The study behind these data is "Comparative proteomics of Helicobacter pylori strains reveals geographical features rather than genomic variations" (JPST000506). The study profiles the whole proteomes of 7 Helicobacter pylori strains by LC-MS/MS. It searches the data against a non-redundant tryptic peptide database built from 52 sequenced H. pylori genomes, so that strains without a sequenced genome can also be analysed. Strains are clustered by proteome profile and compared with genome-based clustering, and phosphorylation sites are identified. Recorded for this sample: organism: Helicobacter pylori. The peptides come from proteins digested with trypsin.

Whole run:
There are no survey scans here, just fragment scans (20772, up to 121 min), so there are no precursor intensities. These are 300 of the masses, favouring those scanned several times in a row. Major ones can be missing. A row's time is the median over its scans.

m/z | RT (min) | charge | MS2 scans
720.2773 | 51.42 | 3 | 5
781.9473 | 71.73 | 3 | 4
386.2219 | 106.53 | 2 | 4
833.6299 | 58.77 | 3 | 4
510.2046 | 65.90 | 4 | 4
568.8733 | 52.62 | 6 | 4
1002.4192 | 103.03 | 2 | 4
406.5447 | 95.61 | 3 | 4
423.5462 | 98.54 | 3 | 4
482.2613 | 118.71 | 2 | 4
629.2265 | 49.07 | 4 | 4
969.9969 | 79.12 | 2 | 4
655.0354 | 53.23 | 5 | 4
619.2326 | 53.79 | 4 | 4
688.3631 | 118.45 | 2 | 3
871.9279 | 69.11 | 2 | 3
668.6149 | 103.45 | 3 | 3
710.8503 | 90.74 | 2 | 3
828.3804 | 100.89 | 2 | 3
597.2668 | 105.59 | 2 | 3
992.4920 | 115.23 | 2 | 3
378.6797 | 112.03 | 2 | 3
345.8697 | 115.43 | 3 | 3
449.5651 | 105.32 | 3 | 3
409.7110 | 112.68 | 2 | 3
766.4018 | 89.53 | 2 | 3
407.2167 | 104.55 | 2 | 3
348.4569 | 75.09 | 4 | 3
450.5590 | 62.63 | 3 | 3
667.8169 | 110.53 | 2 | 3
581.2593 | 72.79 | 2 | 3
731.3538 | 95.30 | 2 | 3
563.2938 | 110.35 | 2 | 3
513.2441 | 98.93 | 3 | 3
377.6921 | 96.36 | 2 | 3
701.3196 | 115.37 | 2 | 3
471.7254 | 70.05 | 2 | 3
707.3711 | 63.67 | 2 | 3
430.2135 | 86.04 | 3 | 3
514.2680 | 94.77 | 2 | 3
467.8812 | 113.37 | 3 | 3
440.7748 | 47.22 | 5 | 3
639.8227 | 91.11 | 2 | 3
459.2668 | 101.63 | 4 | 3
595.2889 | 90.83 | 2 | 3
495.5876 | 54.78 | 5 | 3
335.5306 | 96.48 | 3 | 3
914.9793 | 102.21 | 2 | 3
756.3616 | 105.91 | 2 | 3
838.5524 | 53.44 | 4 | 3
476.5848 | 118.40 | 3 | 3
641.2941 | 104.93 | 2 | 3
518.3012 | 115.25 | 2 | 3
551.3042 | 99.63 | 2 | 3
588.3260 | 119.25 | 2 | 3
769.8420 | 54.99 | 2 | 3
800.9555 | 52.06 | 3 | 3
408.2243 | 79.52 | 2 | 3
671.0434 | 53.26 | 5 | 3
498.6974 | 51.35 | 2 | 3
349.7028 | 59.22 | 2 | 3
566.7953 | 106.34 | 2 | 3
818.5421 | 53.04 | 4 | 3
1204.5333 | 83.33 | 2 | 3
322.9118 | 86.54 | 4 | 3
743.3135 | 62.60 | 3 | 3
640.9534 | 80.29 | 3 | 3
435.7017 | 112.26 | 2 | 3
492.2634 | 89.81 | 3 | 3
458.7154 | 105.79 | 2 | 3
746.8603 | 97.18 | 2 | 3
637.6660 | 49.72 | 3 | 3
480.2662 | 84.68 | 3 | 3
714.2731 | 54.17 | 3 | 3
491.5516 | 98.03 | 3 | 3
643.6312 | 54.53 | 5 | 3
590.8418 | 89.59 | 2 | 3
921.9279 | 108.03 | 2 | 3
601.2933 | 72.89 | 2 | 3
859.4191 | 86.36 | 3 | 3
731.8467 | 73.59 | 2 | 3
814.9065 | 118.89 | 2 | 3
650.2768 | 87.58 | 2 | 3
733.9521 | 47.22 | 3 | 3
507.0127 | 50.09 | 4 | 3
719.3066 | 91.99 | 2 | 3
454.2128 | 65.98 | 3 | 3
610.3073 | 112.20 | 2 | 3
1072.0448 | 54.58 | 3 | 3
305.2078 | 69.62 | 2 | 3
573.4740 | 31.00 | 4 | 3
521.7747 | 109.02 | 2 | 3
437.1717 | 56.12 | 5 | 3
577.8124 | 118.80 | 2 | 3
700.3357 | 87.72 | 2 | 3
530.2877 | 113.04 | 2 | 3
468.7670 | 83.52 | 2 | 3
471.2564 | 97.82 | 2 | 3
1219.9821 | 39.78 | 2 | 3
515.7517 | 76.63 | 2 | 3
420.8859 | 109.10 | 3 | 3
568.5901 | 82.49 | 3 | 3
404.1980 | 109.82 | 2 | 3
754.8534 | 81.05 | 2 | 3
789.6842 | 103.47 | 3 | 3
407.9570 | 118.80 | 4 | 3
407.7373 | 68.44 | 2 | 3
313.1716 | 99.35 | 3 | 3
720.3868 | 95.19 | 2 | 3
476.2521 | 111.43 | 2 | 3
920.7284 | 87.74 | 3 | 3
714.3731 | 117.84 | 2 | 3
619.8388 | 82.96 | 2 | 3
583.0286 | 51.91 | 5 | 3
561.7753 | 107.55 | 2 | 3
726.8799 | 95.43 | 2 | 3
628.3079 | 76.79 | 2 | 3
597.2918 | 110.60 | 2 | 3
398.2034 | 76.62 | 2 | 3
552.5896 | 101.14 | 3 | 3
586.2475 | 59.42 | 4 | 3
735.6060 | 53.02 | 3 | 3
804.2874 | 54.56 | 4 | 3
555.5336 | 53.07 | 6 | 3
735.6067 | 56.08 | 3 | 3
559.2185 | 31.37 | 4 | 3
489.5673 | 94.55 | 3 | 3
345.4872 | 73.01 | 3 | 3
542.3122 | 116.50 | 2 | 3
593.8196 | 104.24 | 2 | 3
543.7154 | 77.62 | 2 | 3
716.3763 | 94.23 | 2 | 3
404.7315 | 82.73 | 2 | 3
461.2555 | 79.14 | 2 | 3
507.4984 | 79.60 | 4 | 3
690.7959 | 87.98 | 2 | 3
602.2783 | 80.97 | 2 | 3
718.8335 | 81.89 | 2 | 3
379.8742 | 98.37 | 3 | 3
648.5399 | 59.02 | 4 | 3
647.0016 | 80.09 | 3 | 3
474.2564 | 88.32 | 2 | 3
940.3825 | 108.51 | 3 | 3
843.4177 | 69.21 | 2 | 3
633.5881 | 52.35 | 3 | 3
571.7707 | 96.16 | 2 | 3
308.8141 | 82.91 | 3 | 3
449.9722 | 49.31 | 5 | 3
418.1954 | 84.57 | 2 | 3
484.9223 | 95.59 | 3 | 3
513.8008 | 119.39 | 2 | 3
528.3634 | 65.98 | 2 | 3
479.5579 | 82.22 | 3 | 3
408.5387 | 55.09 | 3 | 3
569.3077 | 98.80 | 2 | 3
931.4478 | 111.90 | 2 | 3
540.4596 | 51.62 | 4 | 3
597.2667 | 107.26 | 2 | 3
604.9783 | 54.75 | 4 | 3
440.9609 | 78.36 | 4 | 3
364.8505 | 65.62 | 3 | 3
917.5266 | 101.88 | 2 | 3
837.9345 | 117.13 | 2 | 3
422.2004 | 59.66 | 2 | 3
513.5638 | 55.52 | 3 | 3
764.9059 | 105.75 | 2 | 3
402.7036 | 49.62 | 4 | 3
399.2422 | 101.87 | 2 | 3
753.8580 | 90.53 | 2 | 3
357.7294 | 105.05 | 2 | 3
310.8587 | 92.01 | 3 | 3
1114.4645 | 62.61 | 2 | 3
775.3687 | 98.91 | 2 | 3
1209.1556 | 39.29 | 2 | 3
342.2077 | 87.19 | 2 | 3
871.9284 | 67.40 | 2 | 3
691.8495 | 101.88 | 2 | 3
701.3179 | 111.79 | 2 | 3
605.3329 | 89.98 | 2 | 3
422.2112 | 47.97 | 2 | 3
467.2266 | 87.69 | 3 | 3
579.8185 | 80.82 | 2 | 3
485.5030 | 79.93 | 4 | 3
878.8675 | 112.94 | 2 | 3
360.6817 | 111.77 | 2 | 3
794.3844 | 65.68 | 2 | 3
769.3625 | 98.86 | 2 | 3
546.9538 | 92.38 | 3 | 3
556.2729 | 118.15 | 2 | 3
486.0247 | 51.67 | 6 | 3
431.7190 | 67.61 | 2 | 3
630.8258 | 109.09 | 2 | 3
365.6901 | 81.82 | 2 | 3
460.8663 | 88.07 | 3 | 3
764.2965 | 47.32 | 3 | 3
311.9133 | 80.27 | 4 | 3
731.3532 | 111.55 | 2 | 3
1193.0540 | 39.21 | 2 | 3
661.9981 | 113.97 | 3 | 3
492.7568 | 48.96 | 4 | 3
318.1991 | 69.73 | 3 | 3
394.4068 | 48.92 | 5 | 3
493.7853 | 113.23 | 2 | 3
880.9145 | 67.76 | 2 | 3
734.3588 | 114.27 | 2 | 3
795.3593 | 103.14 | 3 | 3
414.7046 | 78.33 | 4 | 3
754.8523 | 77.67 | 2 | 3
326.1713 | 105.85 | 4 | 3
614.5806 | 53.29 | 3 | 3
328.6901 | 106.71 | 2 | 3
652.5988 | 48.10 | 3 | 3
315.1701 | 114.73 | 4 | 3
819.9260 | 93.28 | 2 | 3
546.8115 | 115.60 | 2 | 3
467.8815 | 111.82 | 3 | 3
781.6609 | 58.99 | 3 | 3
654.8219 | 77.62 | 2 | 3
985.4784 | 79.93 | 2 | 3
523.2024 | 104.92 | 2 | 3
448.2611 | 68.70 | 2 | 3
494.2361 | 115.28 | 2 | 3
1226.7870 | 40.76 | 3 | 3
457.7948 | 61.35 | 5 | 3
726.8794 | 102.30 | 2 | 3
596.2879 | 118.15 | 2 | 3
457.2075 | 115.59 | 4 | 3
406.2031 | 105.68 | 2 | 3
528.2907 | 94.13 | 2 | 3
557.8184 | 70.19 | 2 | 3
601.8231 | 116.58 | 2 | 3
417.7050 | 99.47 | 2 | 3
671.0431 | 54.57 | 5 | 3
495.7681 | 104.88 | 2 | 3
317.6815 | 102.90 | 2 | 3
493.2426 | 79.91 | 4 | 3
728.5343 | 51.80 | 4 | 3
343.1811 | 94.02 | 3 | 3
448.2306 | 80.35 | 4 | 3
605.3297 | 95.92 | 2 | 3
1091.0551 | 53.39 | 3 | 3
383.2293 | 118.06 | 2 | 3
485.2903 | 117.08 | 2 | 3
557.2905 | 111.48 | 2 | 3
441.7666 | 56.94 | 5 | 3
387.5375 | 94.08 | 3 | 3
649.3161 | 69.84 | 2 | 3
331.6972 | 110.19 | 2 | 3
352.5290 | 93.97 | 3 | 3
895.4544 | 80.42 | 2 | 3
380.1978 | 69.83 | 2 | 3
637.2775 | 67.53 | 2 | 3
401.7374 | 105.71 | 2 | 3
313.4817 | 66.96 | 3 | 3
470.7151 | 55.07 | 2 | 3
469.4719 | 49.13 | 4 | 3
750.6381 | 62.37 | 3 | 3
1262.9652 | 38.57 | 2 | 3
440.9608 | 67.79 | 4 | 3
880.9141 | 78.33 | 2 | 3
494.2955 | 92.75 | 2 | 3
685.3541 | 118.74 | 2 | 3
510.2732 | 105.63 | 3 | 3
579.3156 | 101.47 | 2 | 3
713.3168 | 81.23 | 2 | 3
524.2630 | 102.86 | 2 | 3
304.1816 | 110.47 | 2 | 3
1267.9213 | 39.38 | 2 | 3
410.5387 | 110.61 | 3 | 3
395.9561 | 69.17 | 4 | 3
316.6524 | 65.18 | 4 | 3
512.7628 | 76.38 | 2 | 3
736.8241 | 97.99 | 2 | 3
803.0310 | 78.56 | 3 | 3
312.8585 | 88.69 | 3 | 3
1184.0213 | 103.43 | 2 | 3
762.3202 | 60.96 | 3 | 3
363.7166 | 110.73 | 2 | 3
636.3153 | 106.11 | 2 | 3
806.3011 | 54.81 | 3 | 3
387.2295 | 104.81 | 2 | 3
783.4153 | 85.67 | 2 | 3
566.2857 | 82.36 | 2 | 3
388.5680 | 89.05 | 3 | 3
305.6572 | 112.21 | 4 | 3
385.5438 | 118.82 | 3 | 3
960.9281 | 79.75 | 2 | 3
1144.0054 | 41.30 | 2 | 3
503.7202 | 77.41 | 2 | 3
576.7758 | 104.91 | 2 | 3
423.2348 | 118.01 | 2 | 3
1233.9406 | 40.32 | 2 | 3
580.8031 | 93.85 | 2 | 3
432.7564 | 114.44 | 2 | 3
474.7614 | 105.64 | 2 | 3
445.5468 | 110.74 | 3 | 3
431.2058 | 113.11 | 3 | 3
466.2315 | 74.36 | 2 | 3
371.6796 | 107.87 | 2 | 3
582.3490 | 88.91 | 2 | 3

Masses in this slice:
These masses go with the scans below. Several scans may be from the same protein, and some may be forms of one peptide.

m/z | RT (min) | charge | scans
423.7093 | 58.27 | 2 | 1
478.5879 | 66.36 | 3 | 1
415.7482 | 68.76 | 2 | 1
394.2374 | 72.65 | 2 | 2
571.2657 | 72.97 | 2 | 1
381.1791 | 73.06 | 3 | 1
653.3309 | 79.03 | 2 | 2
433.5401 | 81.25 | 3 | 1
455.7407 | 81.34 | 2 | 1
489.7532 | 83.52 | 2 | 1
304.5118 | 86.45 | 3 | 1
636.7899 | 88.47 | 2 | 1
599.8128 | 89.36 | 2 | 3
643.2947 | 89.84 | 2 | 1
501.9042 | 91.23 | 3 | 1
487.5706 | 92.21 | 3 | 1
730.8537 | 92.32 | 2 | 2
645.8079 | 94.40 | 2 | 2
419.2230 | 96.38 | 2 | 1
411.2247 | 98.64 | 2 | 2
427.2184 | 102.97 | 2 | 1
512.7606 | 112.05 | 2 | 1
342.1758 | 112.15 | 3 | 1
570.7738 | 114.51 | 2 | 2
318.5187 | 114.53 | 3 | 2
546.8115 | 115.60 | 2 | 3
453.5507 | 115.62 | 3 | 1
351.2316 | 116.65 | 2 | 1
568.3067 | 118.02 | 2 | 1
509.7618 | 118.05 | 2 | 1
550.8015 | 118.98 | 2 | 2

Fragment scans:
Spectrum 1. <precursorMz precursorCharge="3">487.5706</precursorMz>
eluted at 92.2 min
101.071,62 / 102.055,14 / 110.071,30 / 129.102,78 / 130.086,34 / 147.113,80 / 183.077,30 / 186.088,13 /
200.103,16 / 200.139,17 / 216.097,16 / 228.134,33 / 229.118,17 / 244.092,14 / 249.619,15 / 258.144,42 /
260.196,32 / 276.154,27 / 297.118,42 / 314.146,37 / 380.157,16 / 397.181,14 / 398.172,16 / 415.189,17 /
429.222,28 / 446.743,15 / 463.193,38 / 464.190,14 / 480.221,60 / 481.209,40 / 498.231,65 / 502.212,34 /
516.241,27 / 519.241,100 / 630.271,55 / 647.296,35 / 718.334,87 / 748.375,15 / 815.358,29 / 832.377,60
Best candidate: QANTTLNAQNEEK
Reliability: 99%
Competing matches: none in contention
Peak annotations: a1 101.071 | imm(E) 102.055 | y1-H2O 129.102 | y1-NH3 130.086 | y1 147.113 | b2-NH3 183.077 | int AN 186.088 | b2 200.103 | int LN-CO 200.139 | int NT 216.097 | int LN 228.134 | int NE 244.092 | y2-H2O 258.144 | y2 276.154 | b3-NH3 297.118 | b3 314.146 | b4-H2O 397.181 | b4 415.189 | b5-H2O 498.231 | y4-NH3 502.212 | b5 516.241 | y4 519.241 | y5-NH3 630.271 | y5 647.296 | y6 718.334 | y7-NH3 815.358 | y7 832.377

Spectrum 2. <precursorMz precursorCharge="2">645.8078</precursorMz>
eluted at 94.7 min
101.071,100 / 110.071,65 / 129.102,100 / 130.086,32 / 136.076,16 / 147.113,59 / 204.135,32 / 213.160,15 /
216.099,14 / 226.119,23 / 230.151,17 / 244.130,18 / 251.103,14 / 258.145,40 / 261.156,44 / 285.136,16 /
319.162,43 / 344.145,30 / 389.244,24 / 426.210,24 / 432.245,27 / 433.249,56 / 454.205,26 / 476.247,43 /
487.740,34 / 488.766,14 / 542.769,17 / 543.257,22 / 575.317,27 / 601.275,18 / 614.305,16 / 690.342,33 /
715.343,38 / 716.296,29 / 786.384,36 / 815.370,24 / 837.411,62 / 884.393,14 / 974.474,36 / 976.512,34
Best candidate: TSQHFDVSQNK
Reliability: 99%
Competing matches: none in contention
Peak annotations: imm(Q) 101.071 | imm(H) 110.071 | y1-H2O 129.102 | y1-NH3 130.086 | y1 147.113 | int SQ 216.099 | y2-NH3 244.130 | y2 261.156 | int HF 285.136 | a4 426.210 | b4 454.205 | y4 476.247 | y8++ 487.740 | y9-NH3++ 543.257 | y5 575.317 | b5 601.275 | y6 690.342 | b6 716.296 | b7 815.370 | y7 837.411 | b8-H2O 884.393 | y8 974.474

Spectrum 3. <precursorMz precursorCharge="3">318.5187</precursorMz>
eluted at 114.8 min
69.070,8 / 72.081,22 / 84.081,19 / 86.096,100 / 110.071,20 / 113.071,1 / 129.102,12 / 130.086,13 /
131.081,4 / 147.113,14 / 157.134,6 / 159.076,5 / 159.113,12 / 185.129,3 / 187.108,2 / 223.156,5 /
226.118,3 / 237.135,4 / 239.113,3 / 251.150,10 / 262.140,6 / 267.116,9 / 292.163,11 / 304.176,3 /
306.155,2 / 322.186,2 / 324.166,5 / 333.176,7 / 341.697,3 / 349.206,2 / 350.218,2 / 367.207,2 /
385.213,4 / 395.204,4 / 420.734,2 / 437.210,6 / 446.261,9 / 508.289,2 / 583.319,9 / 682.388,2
Best candidate: IASVHLADK
Reliability: 99%
Competing matches: none in contention
Peak annotations: imm(V) 72.081 | imm(K-NH3) 84.081 | imm(L/I) 86.096 | imm(H) 110.071 | y1-H2O 129.102 | y1-NH3 130.086 | int AS-CO 131.081 | y1 147.113 | a2 157.134 | int AS 159.076 | int SV-CO 159.113 | b2 185.129 | int SV 187.108 | int HL-CO 223.156 | int VH 237.135 | int HL 251.150 | y2 262.140 | y5++ 292.163 | int SVH-H2O 306.155 | int HLA 322.186 | int SVH 324.166 | y3 333.176 | y6++ 341.697 | int VHL 350.218 | y7++ 385.213 | int ASVH 395.204 | y8++ 420.734 | y4 446.261 | b5 508.289 | y5 583.319 | y6 682.388

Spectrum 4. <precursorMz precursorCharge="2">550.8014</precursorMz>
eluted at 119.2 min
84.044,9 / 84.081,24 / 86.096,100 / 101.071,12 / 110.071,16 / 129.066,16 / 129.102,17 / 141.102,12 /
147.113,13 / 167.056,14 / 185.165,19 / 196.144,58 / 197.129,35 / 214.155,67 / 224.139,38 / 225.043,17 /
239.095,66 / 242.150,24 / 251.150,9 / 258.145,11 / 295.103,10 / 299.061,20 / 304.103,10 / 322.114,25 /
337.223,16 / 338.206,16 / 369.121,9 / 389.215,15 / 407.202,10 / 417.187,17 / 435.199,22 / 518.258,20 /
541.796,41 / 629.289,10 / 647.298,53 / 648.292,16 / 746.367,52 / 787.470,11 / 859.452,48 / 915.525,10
Best candidate: QIIVEENQK
Reliability: 65%
Competing matches: QILVEENQK, 30%
I/L variants: identical fragment masses.
Peak annotations (first sequence): imm(E-H2O) 84.044 | imm(K-NH3) 84.081 | imm(L/I) 86.096 | a1 101.071 | y1-H2O 129.102 | y1 147.113 | a2 214.155 | b2-H2O 224.139 | b2 242.150 | y2-NH3 258.145 | b3-H2O 337.223 | b3-NH3 338.206 | y3 389.215 | y4 518.258 | p-H2O++ 541.796 | y5-H2O 629.289 | y5 647.298 | y6 746.367 | y7 859.452

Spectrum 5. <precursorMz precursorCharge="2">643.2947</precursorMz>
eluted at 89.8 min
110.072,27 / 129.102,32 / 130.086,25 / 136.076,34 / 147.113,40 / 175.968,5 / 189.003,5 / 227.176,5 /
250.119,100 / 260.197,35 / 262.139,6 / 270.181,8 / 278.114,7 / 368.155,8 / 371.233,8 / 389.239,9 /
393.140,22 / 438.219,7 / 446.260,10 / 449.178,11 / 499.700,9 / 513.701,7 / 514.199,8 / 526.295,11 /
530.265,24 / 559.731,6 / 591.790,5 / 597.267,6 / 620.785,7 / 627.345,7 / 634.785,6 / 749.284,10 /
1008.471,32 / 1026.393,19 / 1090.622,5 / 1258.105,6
Best candidate: (+57.02)-GYDEHTHELK
Reliability: 75%
Competing matches: none in contention
Peak annotations: imm(H) 110.072 | y1-H2O 129.102 | y1-NH3 130.086 | imm(Y) 136.076 | y1 147.113 | a2 250.119 | y2 260.197 | b2 278.114 | int EHT 368.155 | y3-H2O 371.233 | y3 389.239 | b3 393.140 | y7-H2O++ 438.219 | b7++ 449.178 | b8++ 513.701 | b8++ iso1 514.199 | y4 526.295 | y5 627.345 | p-NH3++ 634.785 | y8 1008.471 | b8 1026.393

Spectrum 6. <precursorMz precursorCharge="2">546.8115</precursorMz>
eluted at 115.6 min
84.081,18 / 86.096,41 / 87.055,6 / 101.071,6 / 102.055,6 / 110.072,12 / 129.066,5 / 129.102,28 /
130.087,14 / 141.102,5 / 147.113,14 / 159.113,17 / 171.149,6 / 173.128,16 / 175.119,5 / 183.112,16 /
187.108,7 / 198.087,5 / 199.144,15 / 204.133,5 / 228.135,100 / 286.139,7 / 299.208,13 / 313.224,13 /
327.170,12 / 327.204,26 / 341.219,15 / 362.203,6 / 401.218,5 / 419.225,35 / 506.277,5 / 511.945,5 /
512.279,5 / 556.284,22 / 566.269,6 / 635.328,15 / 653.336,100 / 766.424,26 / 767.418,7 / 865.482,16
Best candidate: VQVRDYKGK
Reliability: 50%
Competing matches: none in contention
Peak annotations: imm(K-NH3) 84.081 | imm(Q) 101.071 | y1-H2O 129.102 | y1-NH3 130.087 | y1 147.113 | y2-NH3 187.108 | y2 204.133 | b2 228.135 | a3 299.208 | b3 327.204 | y6 766.424 | y7 865.482

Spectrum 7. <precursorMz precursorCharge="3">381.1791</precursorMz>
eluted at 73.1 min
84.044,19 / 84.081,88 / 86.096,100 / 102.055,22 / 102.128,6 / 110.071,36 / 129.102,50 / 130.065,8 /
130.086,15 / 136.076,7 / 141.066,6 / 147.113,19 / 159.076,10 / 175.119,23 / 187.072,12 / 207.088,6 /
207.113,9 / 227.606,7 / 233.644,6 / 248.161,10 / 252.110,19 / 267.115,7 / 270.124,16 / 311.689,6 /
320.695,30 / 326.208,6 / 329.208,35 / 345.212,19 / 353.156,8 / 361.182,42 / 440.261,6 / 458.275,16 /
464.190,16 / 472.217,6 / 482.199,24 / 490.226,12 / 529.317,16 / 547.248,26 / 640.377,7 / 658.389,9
Best candidate: (+57.02)-GHTELGEGER
Reliability: 35%
Competing matches: GH(+57.02)TELGEGER, 35%
Localization is not certain.
Peak annotations (first sequence): imm(E-H2O) 84.044 | imm(L/I) 86.096 | imm(E) 102.055 | imm(H) 110.071 | y1 175.119 | b2 252.110 | b3 353.156 | y3 361.182 | b4-H2O 464.190 | y4-H2O 472.217 | b4 482.199 | y4 490.226 | y5 547.248

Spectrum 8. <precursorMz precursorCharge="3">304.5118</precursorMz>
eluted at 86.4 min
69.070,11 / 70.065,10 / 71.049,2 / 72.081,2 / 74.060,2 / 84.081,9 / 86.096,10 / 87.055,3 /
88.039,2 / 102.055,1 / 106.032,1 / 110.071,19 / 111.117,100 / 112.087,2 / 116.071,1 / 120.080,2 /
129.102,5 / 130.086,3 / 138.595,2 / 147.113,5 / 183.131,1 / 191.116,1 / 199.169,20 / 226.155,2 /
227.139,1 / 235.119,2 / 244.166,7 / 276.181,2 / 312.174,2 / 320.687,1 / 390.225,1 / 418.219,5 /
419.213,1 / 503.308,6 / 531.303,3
Best candidate: RFNLHPK
Reliability: 95%
Competing matches: none in contention
Peak annotations: imm(P) 70.065 | y1++ 74.060 | imm(K-NH3) 84.081 | imm(L/I) 86.096 | imm(N) 87.055 | imm(H) 110.071 | imm(R-NH3) 112.087 | imm(F) 120.080 | y1-H2O 129.102 | y1-NH3 130.086 | y1 147.113 | y3++ 191.116 | y2-H2O 226.155 | y2-NH3 227.139 | y2 244.166 | a2 276.181 | a3 390.225 | b3 418.219 | a4 503.308 | b4 531.303

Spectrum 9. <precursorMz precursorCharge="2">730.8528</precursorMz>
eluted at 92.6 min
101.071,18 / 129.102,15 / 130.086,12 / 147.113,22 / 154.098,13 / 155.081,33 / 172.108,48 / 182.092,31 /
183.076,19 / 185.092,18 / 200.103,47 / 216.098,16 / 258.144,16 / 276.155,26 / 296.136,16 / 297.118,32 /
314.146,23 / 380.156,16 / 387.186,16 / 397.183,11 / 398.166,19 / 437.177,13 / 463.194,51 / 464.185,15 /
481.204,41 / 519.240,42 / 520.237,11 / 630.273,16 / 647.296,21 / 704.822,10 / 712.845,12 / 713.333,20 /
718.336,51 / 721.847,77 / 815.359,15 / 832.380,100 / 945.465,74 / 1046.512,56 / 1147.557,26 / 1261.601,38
Same neutral mass as scan 1, in a different charge state and at about the same time. The peaks in common include that scan's b2, b3, y1, y2, y4, y5, y6 and y7.
Best candidate: QANTTLNAQNEEK
Reliability: 99%
Competing matches: none in contention
Peak annotations: a1 101.071 | y1-H2O 129.102 | y1-NH3 130.086 | y1 147.113 | a2 172.108 | b2-H2O 182.092 | b2-NH3 183.076 | b2 200.103 | int NT 216.098 | y2-H2O 258.144 | y2 276.155 | b3-H2O 296.136 | b3-NH3 297.118 | b3 314.146 | y3-H2O 387.186 | b4-H2O 397.183 | b4-NH3 398.166 | y4 519.240 | y5-NH3 630.273 | y5 647.296 | y6 718.336 | p-H2O++ 721.847 | y7-NH3 815.359 | y7 832.380 | y8 945.465 | y9 1046.512 | y10 1147.557 | y11 1261.601

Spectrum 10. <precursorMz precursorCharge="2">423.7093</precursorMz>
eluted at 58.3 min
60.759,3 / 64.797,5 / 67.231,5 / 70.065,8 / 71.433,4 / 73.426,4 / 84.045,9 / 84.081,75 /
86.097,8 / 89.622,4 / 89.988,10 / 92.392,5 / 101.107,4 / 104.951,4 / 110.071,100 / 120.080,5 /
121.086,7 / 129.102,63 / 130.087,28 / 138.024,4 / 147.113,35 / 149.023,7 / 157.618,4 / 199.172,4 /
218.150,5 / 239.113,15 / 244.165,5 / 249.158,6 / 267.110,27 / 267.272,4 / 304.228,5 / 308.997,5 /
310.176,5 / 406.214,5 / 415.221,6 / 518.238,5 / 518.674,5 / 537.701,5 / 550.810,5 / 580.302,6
Best candidate: HEFSQAK
Reliability: 75%
Competing matches: none in contention
Peak annotations: imm(E-H2O) 84.045 | imm(K-NH3) 84.081 | imm(K) 101.107 | imm(H) 110.071 | imm(F) 120.080 | y1-H2O 129.102 | y1-NH3 130.087 | y1 147.113 | y2 218.150 | a2 239.113 | b2 267.110 | y5 580.302

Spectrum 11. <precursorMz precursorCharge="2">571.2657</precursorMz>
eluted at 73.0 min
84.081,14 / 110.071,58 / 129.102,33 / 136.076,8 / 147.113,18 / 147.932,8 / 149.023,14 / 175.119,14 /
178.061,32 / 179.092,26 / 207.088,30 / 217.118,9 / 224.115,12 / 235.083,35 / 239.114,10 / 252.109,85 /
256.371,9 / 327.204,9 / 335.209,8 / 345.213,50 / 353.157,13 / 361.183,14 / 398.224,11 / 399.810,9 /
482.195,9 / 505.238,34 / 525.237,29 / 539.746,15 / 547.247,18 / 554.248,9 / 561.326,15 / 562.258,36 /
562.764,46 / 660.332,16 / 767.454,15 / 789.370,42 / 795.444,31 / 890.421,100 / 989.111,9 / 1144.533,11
Best candidate: GH(+57.02)TELGEGER
Reliability: 60%
Competing matches: (+57.02)-GHTELGEGER, 10%
Localization is not certain.
Peak annotations (first sequence): imm(H) 110.071 | y1 175.119 | a2 224.115 | b2 252.109 | b3 353.157 | y3 361.183 | b4 482.195 | y5 547.247 | p-H2O++ 562.258 | p-H2O++ iso1 562.764 | y6 660.332 | y7 789.370 | y8 890.421

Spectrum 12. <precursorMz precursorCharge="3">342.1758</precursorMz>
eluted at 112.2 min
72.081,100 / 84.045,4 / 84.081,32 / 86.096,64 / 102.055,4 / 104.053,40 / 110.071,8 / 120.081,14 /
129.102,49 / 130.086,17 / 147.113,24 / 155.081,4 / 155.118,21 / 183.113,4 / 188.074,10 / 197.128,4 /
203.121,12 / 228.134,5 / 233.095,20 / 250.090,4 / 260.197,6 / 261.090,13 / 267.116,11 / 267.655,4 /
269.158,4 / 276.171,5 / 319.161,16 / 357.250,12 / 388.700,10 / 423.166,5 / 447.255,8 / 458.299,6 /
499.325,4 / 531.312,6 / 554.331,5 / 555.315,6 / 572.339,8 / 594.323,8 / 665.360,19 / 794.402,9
Best candidate: VMEAFKGDK
Reliability: 99%
Competing matches: none in contention
Peak annotations: imm(V) 72.081 | imm(E-H2O) 84.045 | imm(K-NH3) 84.081 | imm(E) 102.055 | imm(M) 104.053 | imm(F) 120.081 | y1-H2O 129.102 | y1-NH3 130.086 | y1 147.113 | a2 203.121 | int ME-CO 233.095 | int ME 261.090 | int FK 276.171 | y3 319.161 | y7-H2O++ 388.700 | y4 447.255 | y5 594.323 | y6 665.360 | y7 794.402

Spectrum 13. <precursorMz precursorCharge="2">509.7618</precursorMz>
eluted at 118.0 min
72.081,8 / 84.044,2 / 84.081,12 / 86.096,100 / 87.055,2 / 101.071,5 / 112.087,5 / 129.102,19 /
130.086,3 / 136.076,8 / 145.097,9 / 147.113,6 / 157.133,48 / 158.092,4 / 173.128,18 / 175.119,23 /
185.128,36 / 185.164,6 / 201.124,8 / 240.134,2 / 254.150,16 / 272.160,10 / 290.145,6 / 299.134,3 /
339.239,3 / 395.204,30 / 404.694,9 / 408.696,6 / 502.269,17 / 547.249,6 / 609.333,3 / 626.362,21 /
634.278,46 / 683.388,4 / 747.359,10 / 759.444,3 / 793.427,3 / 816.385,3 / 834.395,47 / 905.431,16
Best candidate: LASLSQEDR
Reliability: 99%
Competing matches: none in contention
Peak annotations: imm(E-H2O) 84.044 | imm(L/I) 86.096 | imm(Q) 101.071 | imm(R-NH3) 112.087 | a2 157.133 | y1-NH3 158.092 | int SL-CO 173.128 | y1 175.119 | b2 185.128 | int SL 201.124 | b3-H2O 254.150 | b3 272.160 | y2 290.145 | y7-H2O++ 408.696 | y4 547.249 | y5 634.278 | y6 747.359 | y7-H2O 816.385 | y7 834.395 | y8 905.431

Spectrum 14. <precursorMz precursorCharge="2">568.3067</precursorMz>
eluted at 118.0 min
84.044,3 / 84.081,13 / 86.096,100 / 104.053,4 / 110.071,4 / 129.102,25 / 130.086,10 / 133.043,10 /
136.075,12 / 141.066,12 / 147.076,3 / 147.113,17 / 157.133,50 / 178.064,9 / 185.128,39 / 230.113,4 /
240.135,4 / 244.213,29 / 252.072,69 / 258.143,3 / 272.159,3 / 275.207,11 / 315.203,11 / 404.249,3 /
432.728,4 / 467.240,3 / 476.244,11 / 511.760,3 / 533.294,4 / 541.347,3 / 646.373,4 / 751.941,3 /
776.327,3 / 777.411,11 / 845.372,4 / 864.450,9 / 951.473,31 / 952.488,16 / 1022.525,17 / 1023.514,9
Best candidate: IASSMLEEKK
Reliability: 99%
Competing matches: none in contention
Peak annotations: imm(E-H2O) 84.044 | imm(K-NH3) 84.081 | imm(L/I) 86.096 | imm(M) 104.053 | y1-H2O 129.102 | y1-NH3 130.086 | y1 147.113 | a2 157.133 | b2 185.128 | int EK-H2O 240.135 | int EK 258.143 | b3 272.159 | y2 275.207 | y3 404.249 | y7++ 432.728 | y8-H2O++ 467.240 | y8++ 476.244 | y9++ 511.760 | y4 533.294 | y5 646.373 | y6 777.411 | y7 864.450 | y8 951.473 | y9 1022.525

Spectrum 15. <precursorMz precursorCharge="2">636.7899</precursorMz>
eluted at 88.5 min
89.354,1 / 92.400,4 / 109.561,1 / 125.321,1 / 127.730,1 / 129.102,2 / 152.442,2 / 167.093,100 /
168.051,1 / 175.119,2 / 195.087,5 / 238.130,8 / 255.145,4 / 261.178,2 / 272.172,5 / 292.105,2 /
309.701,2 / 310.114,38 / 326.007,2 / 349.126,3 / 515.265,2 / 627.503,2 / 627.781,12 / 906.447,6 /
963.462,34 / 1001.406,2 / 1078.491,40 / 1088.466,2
Best candidate: H(+57.02)DGGTSFNQPR
Reliability: 60%
Competing matches: (+57.02)-HDGGTSFNQPR, 30%
Localization is not certain.
Peak annotations (first sequence): a1 167.093 | y1 175.119 | y2-NH3 255.145 | y2 272.172 | b2-H2O 292.105 | b2 310.114 | b3-H2O 349.126 | p-H2O++ 627.781 | y8 906.447 | y9 963.462 | b9 1001.406 | y10 1078.491

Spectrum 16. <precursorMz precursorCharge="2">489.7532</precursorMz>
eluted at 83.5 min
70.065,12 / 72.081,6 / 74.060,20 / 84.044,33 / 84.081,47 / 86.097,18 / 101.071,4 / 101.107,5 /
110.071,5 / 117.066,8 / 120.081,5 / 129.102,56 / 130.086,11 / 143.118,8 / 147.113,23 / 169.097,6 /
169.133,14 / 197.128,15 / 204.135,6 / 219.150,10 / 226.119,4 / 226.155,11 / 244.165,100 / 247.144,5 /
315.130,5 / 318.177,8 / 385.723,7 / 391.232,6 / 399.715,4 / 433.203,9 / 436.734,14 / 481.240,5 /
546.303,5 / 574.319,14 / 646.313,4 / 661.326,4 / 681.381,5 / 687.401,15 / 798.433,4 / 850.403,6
Best candidate: KGFGGVN(+0.98)GNK
Reliability: 98%
Competing matches: none in contention
Peak annotations: imm(V) 72.081 | imm(K-NH3) 84.081 | a1 101.107 | imm(F) 120.081 | y1-H2O 129.102 | y1-NH3 130.086 | y1 147.113 | b2-NH3 169.097 | y3 318.177 | y4 433.203 | p-NH3++ 481.240 | b6 546.303 | y7 646.313 | b7 661.326 | y9 850.403

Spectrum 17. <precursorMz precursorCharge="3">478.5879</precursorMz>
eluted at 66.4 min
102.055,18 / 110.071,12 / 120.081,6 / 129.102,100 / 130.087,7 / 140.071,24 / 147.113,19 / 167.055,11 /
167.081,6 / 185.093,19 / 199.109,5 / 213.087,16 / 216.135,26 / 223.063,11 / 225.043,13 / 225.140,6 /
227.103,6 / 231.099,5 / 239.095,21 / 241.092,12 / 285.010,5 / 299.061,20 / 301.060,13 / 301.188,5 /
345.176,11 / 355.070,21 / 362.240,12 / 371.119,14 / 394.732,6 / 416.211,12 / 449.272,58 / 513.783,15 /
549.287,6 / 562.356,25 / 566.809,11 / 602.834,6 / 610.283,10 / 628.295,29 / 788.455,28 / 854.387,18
Best candidate: ETASKEPEISSKK
Reliability: 99%
Competing matches: none in contention
Peak annotations: a1 102.055 | y1-H2O 129.102 | y1-NH3 130.087 | y1 147.113 | int EP-CO 199.109 | b2-H2O 213.087 | y4-H2O++ 216.135 | y4++ 225.140 | int EP 227.103 | b2 231.099 | int SKE 345.176 | y3 362.240 | y7++ 394.732 | int ASKE 416.211 | y4 449.272 | y5 562.356 | y10++ 566.809 | b6-H2O 628.295 | y7 788.455 | b8-H2O 854.387

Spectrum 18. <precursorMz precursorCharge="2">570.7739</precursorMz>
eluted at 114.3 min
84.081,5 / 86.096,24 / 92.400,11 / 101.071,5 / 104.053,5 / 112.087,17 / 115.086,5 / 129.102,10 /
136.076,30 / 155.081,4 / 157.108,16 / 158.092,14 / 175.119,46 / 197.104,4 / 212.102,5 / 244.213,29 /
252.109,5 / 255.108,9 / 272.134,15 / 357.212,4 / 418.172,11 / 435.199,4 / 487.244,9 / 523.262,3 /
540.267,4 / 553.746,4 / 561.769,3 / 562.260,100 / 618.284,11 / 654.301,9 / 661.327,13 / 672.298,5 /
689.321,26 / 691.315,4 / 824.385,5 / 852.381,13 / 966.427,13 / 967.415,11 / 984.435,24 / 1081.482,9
Best candidate: RGAAMMAYNR
Reliability: 99%
Competing matches: none in contention
Peak annotations: imm(M) 104.053 | imm(R-NH3) 112.087 | imm(Y) 136.076 | y1-H2O 157.108 | y1-NH3 158.092 | y1 175.119 | b2-NH3 197.104 | y2-NH3 272.134 | y3-NH3 435.199 | b5 487.244 | y4 523.262 | p-H2O++ 561.769 | p-NH3++ 562.260 | b6 618.284 | y5 654.301 | a7 661.327 | b7-NH3 672.298 | b7 689.321 | a8 824.385 | b8 852.381 | b9 966.427 | y9-NH3 967.415 | y9 984.435

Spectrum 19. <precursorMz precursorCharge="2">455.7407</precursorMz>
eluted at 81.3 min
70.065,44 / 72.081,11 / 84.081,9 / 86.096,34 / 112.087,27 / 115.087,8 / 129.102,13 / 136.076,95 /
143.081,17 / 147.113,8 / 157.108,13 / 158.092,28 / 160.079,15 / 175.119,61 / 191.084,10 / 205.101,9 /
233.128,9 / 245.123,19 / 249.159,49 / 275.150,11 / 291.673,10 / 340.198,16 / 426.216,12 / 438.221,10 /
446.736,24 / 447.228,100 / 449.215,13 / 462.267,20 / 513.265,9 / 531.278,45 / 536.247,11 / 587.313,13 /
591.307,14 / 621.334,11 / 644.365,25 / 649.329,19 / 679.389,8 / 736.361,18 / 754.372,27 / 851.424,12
Best candidate: RYESLSR
Reliability: 99%
Competing matches: none in contention
Peak annotations: imm(L/I) 86.096 | imm(R-NH3) 112.087 | imm(Y) 136.076 | y1-H2O 157.108 | y1-NH3 158.092 | y1 175.119 | y2-NH3 245.123 | p-H2O++ 446.736 | p-NH3++ 447.228 | b3 449.215 | y4 462.267 | b4 536.247 | y5 591.307 | a5 621.334 | b5 649.329 | b6 736.361 | y6 754.372

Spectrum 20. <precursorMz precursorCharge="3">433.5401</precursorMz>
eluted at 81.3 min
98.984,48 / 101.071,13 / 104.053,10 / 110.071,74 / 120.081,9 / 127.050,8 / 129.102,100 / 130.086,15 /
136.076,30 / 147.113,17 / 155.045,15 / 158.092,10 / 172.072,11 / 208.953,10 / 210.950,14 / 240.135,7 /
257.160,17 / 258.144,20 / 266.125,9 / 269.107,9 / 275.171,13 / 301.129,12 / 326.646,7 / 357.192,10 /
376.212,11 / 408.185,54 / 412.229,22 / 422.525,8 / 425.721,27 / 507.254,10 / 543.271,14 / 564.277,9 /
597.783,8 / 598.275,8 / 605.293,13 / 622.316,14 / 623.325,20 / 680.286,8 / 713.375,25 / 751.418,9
Best candidate: NGNYHGIMHQK
Reliability: 99%
Competing matches: none in contention
Peak annotations: imm(Q) 101.071 | imm(M) 104.053 | imm(H) 110.071 | y1-H2O 129.102 | y1-NH3 130.086 | imm(Y) 136.076 | y1 147.113 | b2-NH3 155.045 | b2 172.072 | y2-H2O 257.160 | y2-NH3 258.144 | int HQ 266.125 | int MH 269.107 | y2 275.171 | int YH 301.129 | y6++ 357.192 | y3 412.229 | y7++ 425.721 | y8++ 507.254 | y4 543.271 | y9++ 564.277 | y6 713.375

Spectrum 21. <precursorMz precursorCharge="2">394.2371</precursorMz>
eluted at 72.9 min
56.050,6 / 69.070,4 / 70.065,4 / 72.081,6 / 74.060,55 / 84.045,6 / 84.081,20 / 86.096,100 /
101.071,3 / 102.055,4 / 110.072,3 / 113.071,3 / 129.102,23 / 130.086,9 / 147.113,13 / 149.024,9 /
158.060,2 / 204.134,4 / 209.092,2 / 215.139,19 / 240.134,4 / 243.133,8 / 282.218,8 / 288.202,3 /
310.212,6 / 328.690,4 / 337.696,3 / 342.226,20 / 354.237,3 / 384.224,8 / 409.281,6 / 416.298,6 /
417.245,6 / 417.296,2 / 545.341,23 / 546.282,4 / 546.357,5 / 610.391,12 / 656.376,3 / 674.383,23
Best candidate: LEKAAQK
Reliability: 35%
Competing matches: IEVKGNK, 30%; IENGVKK, 10%
More than one sequence is compatible with the scan.
Peak annotations (first sequence): imm(E-H2O) 84.045 | imm(K-NH3) 84.081 | imm(L/I) 86.096 | imm(Q) 101.071 | imm(E) 102.055 | y1-H2O 129.102 | y1-NH3 130.086 | y1 147.113 | a2 215.139 | b2 243.133 | y6-H2O++ 328.690 | y6++ 337.696 | y4 417.245 | y5 545.341 | y6-H2O 656.376 | y6 674.383

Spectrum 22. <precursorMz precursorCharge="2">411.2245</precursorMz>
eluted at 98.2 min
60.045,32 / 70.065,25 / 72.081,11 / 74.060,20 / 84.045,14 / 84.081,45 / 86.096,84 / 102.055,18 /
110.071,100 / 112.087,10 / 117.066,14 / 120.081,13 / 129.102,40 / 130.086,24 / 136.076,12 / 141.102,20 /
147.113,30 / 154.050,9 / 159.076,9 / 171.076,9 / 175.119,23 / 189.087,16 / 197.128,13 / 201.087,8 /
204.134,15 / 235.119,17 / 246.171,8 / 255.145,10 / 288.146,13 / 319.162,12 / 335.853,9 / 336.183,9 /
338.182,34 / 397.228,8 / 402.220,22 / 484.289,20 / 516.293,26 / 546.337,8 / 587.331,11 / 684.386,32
Best candidate: HPAPFPR
Reliability: 95%
Competing matches: none in contention
Peak annotations: imm(P) 70.065 | imm(H) 110.071 | imm(R-NH3) 112.087 | imm(F) 120.081 | y1 175.119 | b2 235.119 | y2-NH3 255.145 | b3-H2O 288.146 | p-H2O++ 402.220 | y4 516.293 | y5 587.331 | y6 684.386

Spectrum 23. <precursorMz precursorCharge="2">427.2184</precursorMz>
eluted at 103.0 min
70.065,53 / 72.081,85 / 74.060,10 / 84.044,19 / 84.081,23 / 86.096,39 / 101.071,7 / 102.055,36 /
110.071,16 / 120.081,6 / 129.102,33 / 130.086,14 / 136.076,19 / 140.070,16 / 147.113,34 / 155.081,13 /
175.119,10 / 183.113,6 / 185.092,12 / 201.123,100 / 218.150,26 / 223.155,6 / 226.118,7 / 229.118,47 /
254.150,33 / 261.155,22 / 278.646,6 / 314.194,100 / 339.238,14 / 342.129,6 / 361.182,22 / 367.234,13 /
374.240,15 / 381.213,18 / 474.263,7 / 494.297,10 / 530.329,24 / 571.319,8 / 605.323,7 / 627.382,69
Best candidate: ETELYAK
Reliability: 95%
Competing matches: none in contention
Peak annotations: imm(T) 74.060 | imm(E-H2O) 84.044 | imm(K-NH3) 84.081 | imm(L/I) 86.096 | a1 102.055 | y1-H2O 129.102 | y1-NH3 130.086 | imm(Y) 136.076 | y1 147.113 | y2-NH3 201.123 | y2 218.150 | b3-H2O 342.129 | y3 381.213 | y4 494.297 | y5-H2O 605.323

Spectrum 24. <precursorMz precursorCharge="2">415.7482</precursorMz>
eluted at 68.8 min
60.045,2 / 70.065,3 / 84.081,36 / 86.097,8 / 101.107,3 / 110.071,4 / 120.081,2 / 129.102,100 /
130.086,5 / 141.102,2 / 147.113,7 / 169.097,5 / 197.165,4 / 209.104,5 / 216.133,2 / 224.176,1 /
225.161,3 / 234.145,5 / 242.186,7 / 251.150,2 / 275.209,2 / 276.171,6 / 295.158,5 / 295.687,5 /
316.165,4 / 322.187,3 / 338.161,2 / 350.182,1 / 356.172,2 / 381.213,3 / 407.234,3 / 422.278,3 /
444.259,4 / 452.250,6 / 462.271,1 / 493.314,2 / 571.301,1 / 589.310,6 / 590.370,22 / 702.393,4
Best candidate: KLHAFSK
Reliability: 99%
Competing matches: none in contention
Peak annotations: imm(S) 60.045 | imm(K-NH3) 84.081 | imm(L/I) 86.097 | a1 101.107 | imm(H) 110.071 | imm(F) 120.081 | y1-H2O 129.102 | y1-NH3 130.086 | y1 147.113 | y2-H2O 216.133 | b2-H2O 224.176 | b2-NH3 225.161 | y2 234.145 | b2 242.186 | y5++ 295.158 | int LHA 322.187 | int HAF 356.172 | y3 381.213 | p-NH3++ 407.234 | y4 452.250 | y5-H2O 571.301 | y5 589.310 | y6 702.393

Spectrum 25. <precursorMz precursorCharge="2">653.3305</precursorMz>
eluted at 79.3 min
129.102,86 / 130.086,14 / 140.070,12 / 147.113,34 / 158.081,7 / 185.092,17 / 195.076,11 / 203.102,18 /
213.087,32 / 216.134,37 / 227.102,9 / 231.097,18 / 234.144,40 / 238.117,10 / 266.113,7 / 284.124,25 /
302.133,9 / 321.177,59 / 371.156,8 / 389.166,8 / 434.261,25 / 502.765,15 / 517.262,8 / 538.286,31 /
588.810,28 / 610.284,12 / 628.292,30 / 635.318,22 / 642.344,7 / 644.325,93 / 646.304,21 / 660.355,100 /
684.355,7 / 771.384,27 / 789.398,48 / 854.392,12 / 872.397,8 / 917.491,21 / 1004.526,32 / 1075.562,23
Relative to scan 17, the neutral mass is about 128.10 Da lighter. Recurring here: that scan's b2 and y1. Moved by the same mass, divided by the ion's charge: scan 17's y3 to 234.144 (y2 here), y4 to 321.177 (y3 here), y5 to 434.261 (y4 here), y7 to 660.355 (y6 here), y10++ to 502.765 (y9++ here).
Best candidate: ETASKEPEISSK
Reliability: 99%
Competing matches: none in contention
Peak annotations: y1-H2O 129.102 | y1-NH3 130.086 | y1 147.113 | a2 203.102 | b2-H2O 213.087 | y2-H2O 216.134 | int EP 227.102 | b2 231.097 | y2 234.144 | b3-H2O 284.124 | b3 302.133 | y3 321.177 | b4-H2O 371.156 | b4 389.166 | y4 434.261 | y9++ 502.765 | b5 517.262 | y10++ 538.286 | y11++ 588.810 | b6-H2O 628.292 | y6-H2O 642.344 | p-H2O++ 644.325 | b6 646.304 | y6 660.355 | y7-H2O 771.384 | y7 789.398 | b8-H2O 854.392 | b8 872.397 | y8 917.491 | y9 1004.526 | y10 1075.562

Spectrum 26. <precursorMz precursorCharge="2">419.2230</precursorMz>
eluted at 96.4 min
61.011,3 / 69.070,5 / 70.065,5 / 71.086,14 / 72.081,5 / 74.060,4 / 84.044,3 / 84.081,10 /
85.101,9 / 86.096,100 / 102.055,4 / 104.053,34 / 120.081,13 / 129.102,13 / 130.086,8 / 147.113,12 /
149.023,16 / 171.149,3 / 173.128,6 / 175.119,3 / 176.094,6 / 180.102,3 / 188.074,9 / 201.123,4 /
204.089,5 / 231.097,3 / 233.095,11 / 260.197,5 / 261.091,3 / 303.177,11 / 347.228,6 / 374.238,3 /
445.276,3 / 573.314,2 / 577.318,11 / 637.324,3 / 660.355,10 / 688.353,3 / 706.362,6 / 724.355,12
Best candidate: ISM(+15.99)ETLK
Reliability: 98%
Competing matches: none in contention
Peak annotations: imm(T) 74.060 | imm(E-H2O) 84.044 | imm(K-NH3) 84.081 | imm(L/I) 86.096 | imm(E) 102.055 | imm(M) 104.053 | y1-H2O 129.102 | y1-NH3 130.086 | y1 147.113 | a2 173.128 | b2 201.123 | int ET 231.097 | y2 260.197 | y5 637.324 | y6-CH4SO 660.355 | y6 724.355

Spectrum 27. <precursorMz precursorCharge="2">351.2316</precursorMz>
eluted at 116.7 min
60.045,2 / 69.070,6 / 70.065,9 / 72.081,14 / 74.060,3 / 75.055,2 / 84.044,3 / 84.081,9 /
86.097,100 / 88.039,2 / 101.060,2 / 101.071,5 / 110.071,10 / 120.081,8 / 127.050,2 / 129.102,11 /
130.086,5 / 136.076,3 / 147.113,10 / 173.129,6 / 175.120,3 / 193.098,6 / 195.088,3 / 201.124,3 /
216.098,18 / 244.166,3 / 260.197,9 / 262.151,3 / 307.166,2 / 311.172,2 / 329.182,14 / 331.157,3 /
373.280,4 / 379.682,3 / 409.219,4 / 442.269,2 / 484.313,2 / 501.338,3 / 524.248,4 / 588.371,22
Best candidate: not identified

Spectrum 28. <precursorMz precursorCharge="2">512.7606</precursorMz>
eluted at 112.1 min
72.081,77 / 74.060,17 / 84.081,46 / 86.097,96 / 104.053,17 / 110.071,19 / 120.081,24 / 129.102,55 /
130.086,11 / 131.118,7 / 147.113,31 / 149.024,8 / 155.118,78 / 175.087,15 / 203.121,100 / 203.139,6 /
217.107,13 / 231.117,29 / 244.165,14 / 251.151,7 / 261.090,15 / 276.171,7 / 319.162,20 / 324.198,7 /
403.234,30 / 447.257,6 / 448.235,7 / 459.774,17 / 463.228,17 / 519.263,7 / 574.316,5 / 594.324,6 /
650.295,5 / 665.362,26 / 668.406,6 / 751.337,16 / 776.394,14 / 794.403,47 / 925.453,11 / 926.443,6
The same neutral mass as scan 12, at another charge and at about the same time. Shared peaks include that scan's y1, y3, y4, y5, y6 and y7.
Best candidate: VMEAFKGDK
Reliability: 99%
Competing matches: none in contention
Peak annotations: imm(V) 72.081 | imm(K-NH3) 84.081 | imm(M) 104.053 | imm(F) 120.081 | y1-H2O 129.102 | y1-NH3 130.086 | y1 147.113 | a2 203.121 | b2 231.117 | int ME 261.090 | int FK 276.171 | y3 319.162 | y4 447.257 | y8++ 463.228 | y5 594.324 | y6 665.362 | y7-H2O 776.394 | y7 794.403 | y8 925.453

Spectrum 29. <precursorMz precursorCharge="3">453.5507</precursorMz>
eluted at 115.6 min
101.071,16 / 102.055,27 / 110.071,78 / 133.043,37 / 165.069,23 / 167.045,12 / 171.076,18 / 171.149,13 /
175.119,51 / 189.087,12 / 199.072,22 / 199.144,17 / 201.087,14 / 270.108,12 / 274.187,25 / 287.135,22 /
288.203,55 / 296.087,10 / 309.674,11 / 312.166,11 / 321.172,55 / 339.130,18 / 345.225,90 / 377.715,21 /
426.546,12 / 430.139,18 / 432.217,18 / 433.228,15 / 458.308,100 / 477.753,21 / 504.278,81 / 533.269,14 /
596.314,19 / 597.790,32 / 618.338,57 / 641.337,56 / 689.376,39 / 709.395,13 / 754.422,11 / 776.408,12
Best candidate: M(+15.99)QEAEIHSEIR
Reliability: 99%
Competing matches: none in contention
Peak annotations: imm(Q) 101.071 | imm(E) 102.055 | imm(H) 110.071 | y1 175.119 | int EA 201.087 | y2 288.203 | y5-H2O++ 312.166 | y5++ 321.172 | y6++ 377.715 | p-CH4SO+++ 432.217 | y7-H2O++ 433.228 | y8++ 477.753 | y4 504.278 | y9-H2O++ 533.269 | y10-NH3++ 597.790 | y5 641.337 | y6 754.422

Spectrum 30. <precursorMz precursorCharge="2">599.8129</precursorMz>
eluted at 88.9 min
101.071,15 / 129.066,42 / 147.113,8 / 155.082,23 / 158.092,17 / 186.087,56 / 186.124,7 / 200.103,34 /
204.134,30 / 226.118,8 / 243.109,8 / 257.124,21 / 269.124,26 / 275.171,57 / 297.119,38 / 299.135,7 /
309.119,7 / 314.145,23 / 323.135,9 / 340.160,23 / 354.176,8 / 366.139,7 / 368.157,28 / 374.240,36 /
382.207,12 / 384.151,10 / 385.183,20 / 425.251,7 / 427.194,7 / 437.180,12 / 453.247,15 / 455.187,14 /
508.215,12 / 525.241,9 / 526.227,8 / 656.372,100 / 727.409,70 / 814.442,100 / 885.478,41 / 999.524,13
Best candidate: GAANASAGPGAVAGK
Reliability: 99%
Competing matches: none in contention
Peak annotations: a2 101.071 | b2 129.066 | y1 147.113 | int GP 155.082 | int AN-CO 158.092 | int AN 186.087 | y2-H2O 186.124 | b3 200.103 | y2 204.134 | int AGP 226.118 | int AAN 257.124 | y3 275.171 | b4-NH3 297.119 | b4 314.145 | b5-NH3 368.157 | y4 374.240 | b5 385.183 | int PGAVAG 453.247 | b6-NH3 455.187 | b7-H2O 525.241 | b7-NH3 526.227 | y8 656.372 | y9 727.409 | y10 814.442 | y11 885.478 | y12 999.524

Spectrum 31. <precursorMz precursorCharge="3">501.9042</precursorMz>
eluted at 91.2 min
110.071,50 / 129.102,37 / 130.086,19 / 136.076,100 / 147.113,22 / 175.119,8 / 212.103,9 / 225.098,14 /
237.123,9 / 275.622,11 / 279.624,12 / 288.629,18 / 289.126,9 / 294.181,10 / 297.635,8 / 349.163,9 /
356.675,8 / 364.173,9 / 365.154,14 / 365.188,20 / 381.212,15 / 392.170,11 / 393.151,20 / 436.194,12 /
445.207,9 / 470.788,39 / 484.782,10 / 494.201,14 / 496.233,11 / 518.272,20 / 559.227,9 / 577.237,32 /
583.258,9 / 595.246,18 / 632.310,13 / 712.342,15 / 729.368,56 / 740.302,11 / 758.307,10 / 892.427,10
Best candidate: QSGHTTYPNHSFK
Reliability: 99%
Competing matches: none in contention
Peak annotations: imm(H) 110.071 | y1-H2O 129.102 | y1-NH3 130.086 | imm(Y) 136.076 | y1 147.113 | int PN 212.103 | int HS 225.098 | y2 294.181 | b6-H2O++ 297.635 | int PNH 349.163 | y6-NH3++ 356.675 | y6++ 365.188 | y3 381.212 | b4-H2O 392.170 | b4-NH3 393.151 | int PNHS 436.194 | b5-NH3 494.201 | p-NH3+++ 496.233 | y4 518.272 | int PNHSF 583.258 | b6-NH3 595.246 | y5 632.310 | y6-NH3 712.342 | y6 729.368 | b7-NH3 758.307 | y7 892.427

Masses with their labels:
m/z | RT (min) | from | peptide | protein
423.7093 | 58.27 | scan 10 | HEFSQAK (uncertain) | L-glutamate gamma-semialdehyde dehydrogenase (A0A7K1NZN3), if the peptide is right
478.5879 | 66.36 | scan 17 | ETASKEPEISSKK | Sodium:calcium antiporter (A0ABD7CBC3)
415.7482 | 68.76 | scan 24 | KLHAFSK | L-glutamate gamma-semialdehyde dehydrogenase (A0A7K1NZN3)
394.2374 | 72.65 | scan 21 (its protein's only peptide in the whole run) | LEKAAQK (only a guess) | ATP/GTP-binding protein (A0AB73QGD3), if the peptide is right (rests on one peptide)
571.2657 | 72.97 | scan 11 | GH(+57.02)TELGEGER (uncertain) | DUF1882 domain-containing protein (A0A1A9H603), if the peptide is right
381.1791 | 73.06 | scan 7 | (+57.02)-GHTELGEGER (only a guess) | DUF1882 domain-containing protein (A0A1A9H603), if the peptide is right
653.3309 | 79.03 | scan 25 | ETASKEPEISSK | Sodium:calcium antiporter (A0ABD7CBC3)
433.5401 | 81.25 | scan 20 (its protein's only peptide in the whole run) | NGNYHGIMHQK | a variant or close relative of pld (rests on one peptide)
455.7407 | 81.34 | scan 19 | RYESLSR | Sialidase (A0AB73QKM9)
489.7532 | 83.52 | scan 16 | KGFGGVN(+0.98)GNK | a variant or close relative of ctkA
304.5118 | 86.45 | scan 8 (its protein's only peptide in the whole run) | RFNLHPK | pcm (rests on one peptide)
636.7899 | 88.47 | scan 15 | H(+57.02)DGGTSFNQPR (site uncertain) | Heme transporter BhuA (A0AAD1DAA1)
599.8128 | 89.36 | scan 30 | GAANASAGPGAVAGK | Heme transporter BhuA (A0AAD1DAA1)
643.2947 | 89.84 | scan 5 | (+57.02)-GYDEHTHELK (uncertain) | L-glutamate gamma-semialdehyde dehydrogenase (A0A7K1NZN3), if the peptide is right
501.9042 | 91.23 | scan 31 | QSGHTTYPNHSFK | L-glutamate gamma-semialdehyde dehydrogenase (A0A7K1NZN3)
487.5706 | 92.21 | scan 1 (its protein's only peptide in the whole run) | QANTTLNAQNEEK | DUF904 domain-containing protein (A0A3N5C890) (rests on one peptide)
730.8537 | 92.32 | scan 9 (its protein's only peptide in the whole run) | QANTTLNAQNEEK | DUF904 domain-containing protein (A0A3N5C890) (rests on one peptide)
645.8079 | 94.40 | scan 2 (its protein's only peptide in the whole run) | TSQHFDVSQNK | tolB (rests on one peptide)
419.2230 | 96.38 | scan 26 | ISM(+15.99)ETLK | porG
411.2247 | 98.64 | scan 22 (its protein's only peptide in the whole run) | HPAPFPR | Methyltransferase (A0A2A6XE98) (rests on one peptide)
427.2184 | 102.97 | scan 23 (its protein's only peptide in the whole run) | ETELYAK | amiF (rests on one peptide)
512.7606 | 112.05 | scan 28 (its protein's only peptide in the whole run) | VMEAFKGDK | Uncharacterized protein (A0A1V3AXA3) (rests on one peptide)
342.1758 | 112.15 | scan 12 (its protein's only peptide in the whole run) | VMEAFKGDK | Uncharacterized protein (A0A1V3AXA3) (rests on one peptide)
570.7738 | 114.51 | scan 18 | RGAAMMAYNR | porG
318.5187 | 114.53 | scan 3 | IASVHLADK | L-glutamate gamma-semialdehyde dehydrogenase (A0A7K1NZN3)
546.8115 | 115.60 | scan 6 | VQVRDYKGK (uncertain) | Uncharacterized protein (A0AAE7DVU3), if the peptide is right
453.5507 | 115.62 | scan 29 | M(+15.99)QEAEIHSEIR | Uncharacterized protein (A0AAE7DVU3)
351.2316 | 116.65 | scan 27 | not assigned | -
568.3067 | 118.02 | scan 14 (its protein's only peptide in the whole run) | IASSMLEEKK | nusB (rests on one peptide)
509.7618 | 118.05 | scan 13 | LASLSQEDR | DUF1104 domain-containing protein (A0AAE5NYH5)
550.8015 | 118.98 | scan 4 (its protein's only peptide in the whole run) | QIIVEENQK (I or L uncertain) | a variant or close relative of Carbon-nitrogen hydrolase family protein (A0AAW8XDX6) (rests on one peptide)

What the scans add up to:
- Scans 3, 24 and 31: 3 peptides of L-glutamate gamma-semialdehyde dehydrogenase (F7218_02085, A0A7K1NZN3). These scans cover residues 266-272, 465-477 and 535-543 of its 1185 residues. Scans 5 and 10 may belong here too.
- Scans 15 and 30: 2 peptides of Heme transporter BhuA (bhuA_1, A0AAD1DAA1). These scans cover residues 127-141 and 310-320 of its 863 residues.
- Scans 17 and 25: 2 peptides of Sodium:calcium antiporter (HGK51_00605, A0ABD7CBC3). These scans cover residues 238-250 of its 289 residues.
- Scans 18 and 26: 2 peptides of Pyruvate ferredoxin oxidoreductase (porG, O30648). These scans cover residues 43-52 and 124-130 of its 186 residues.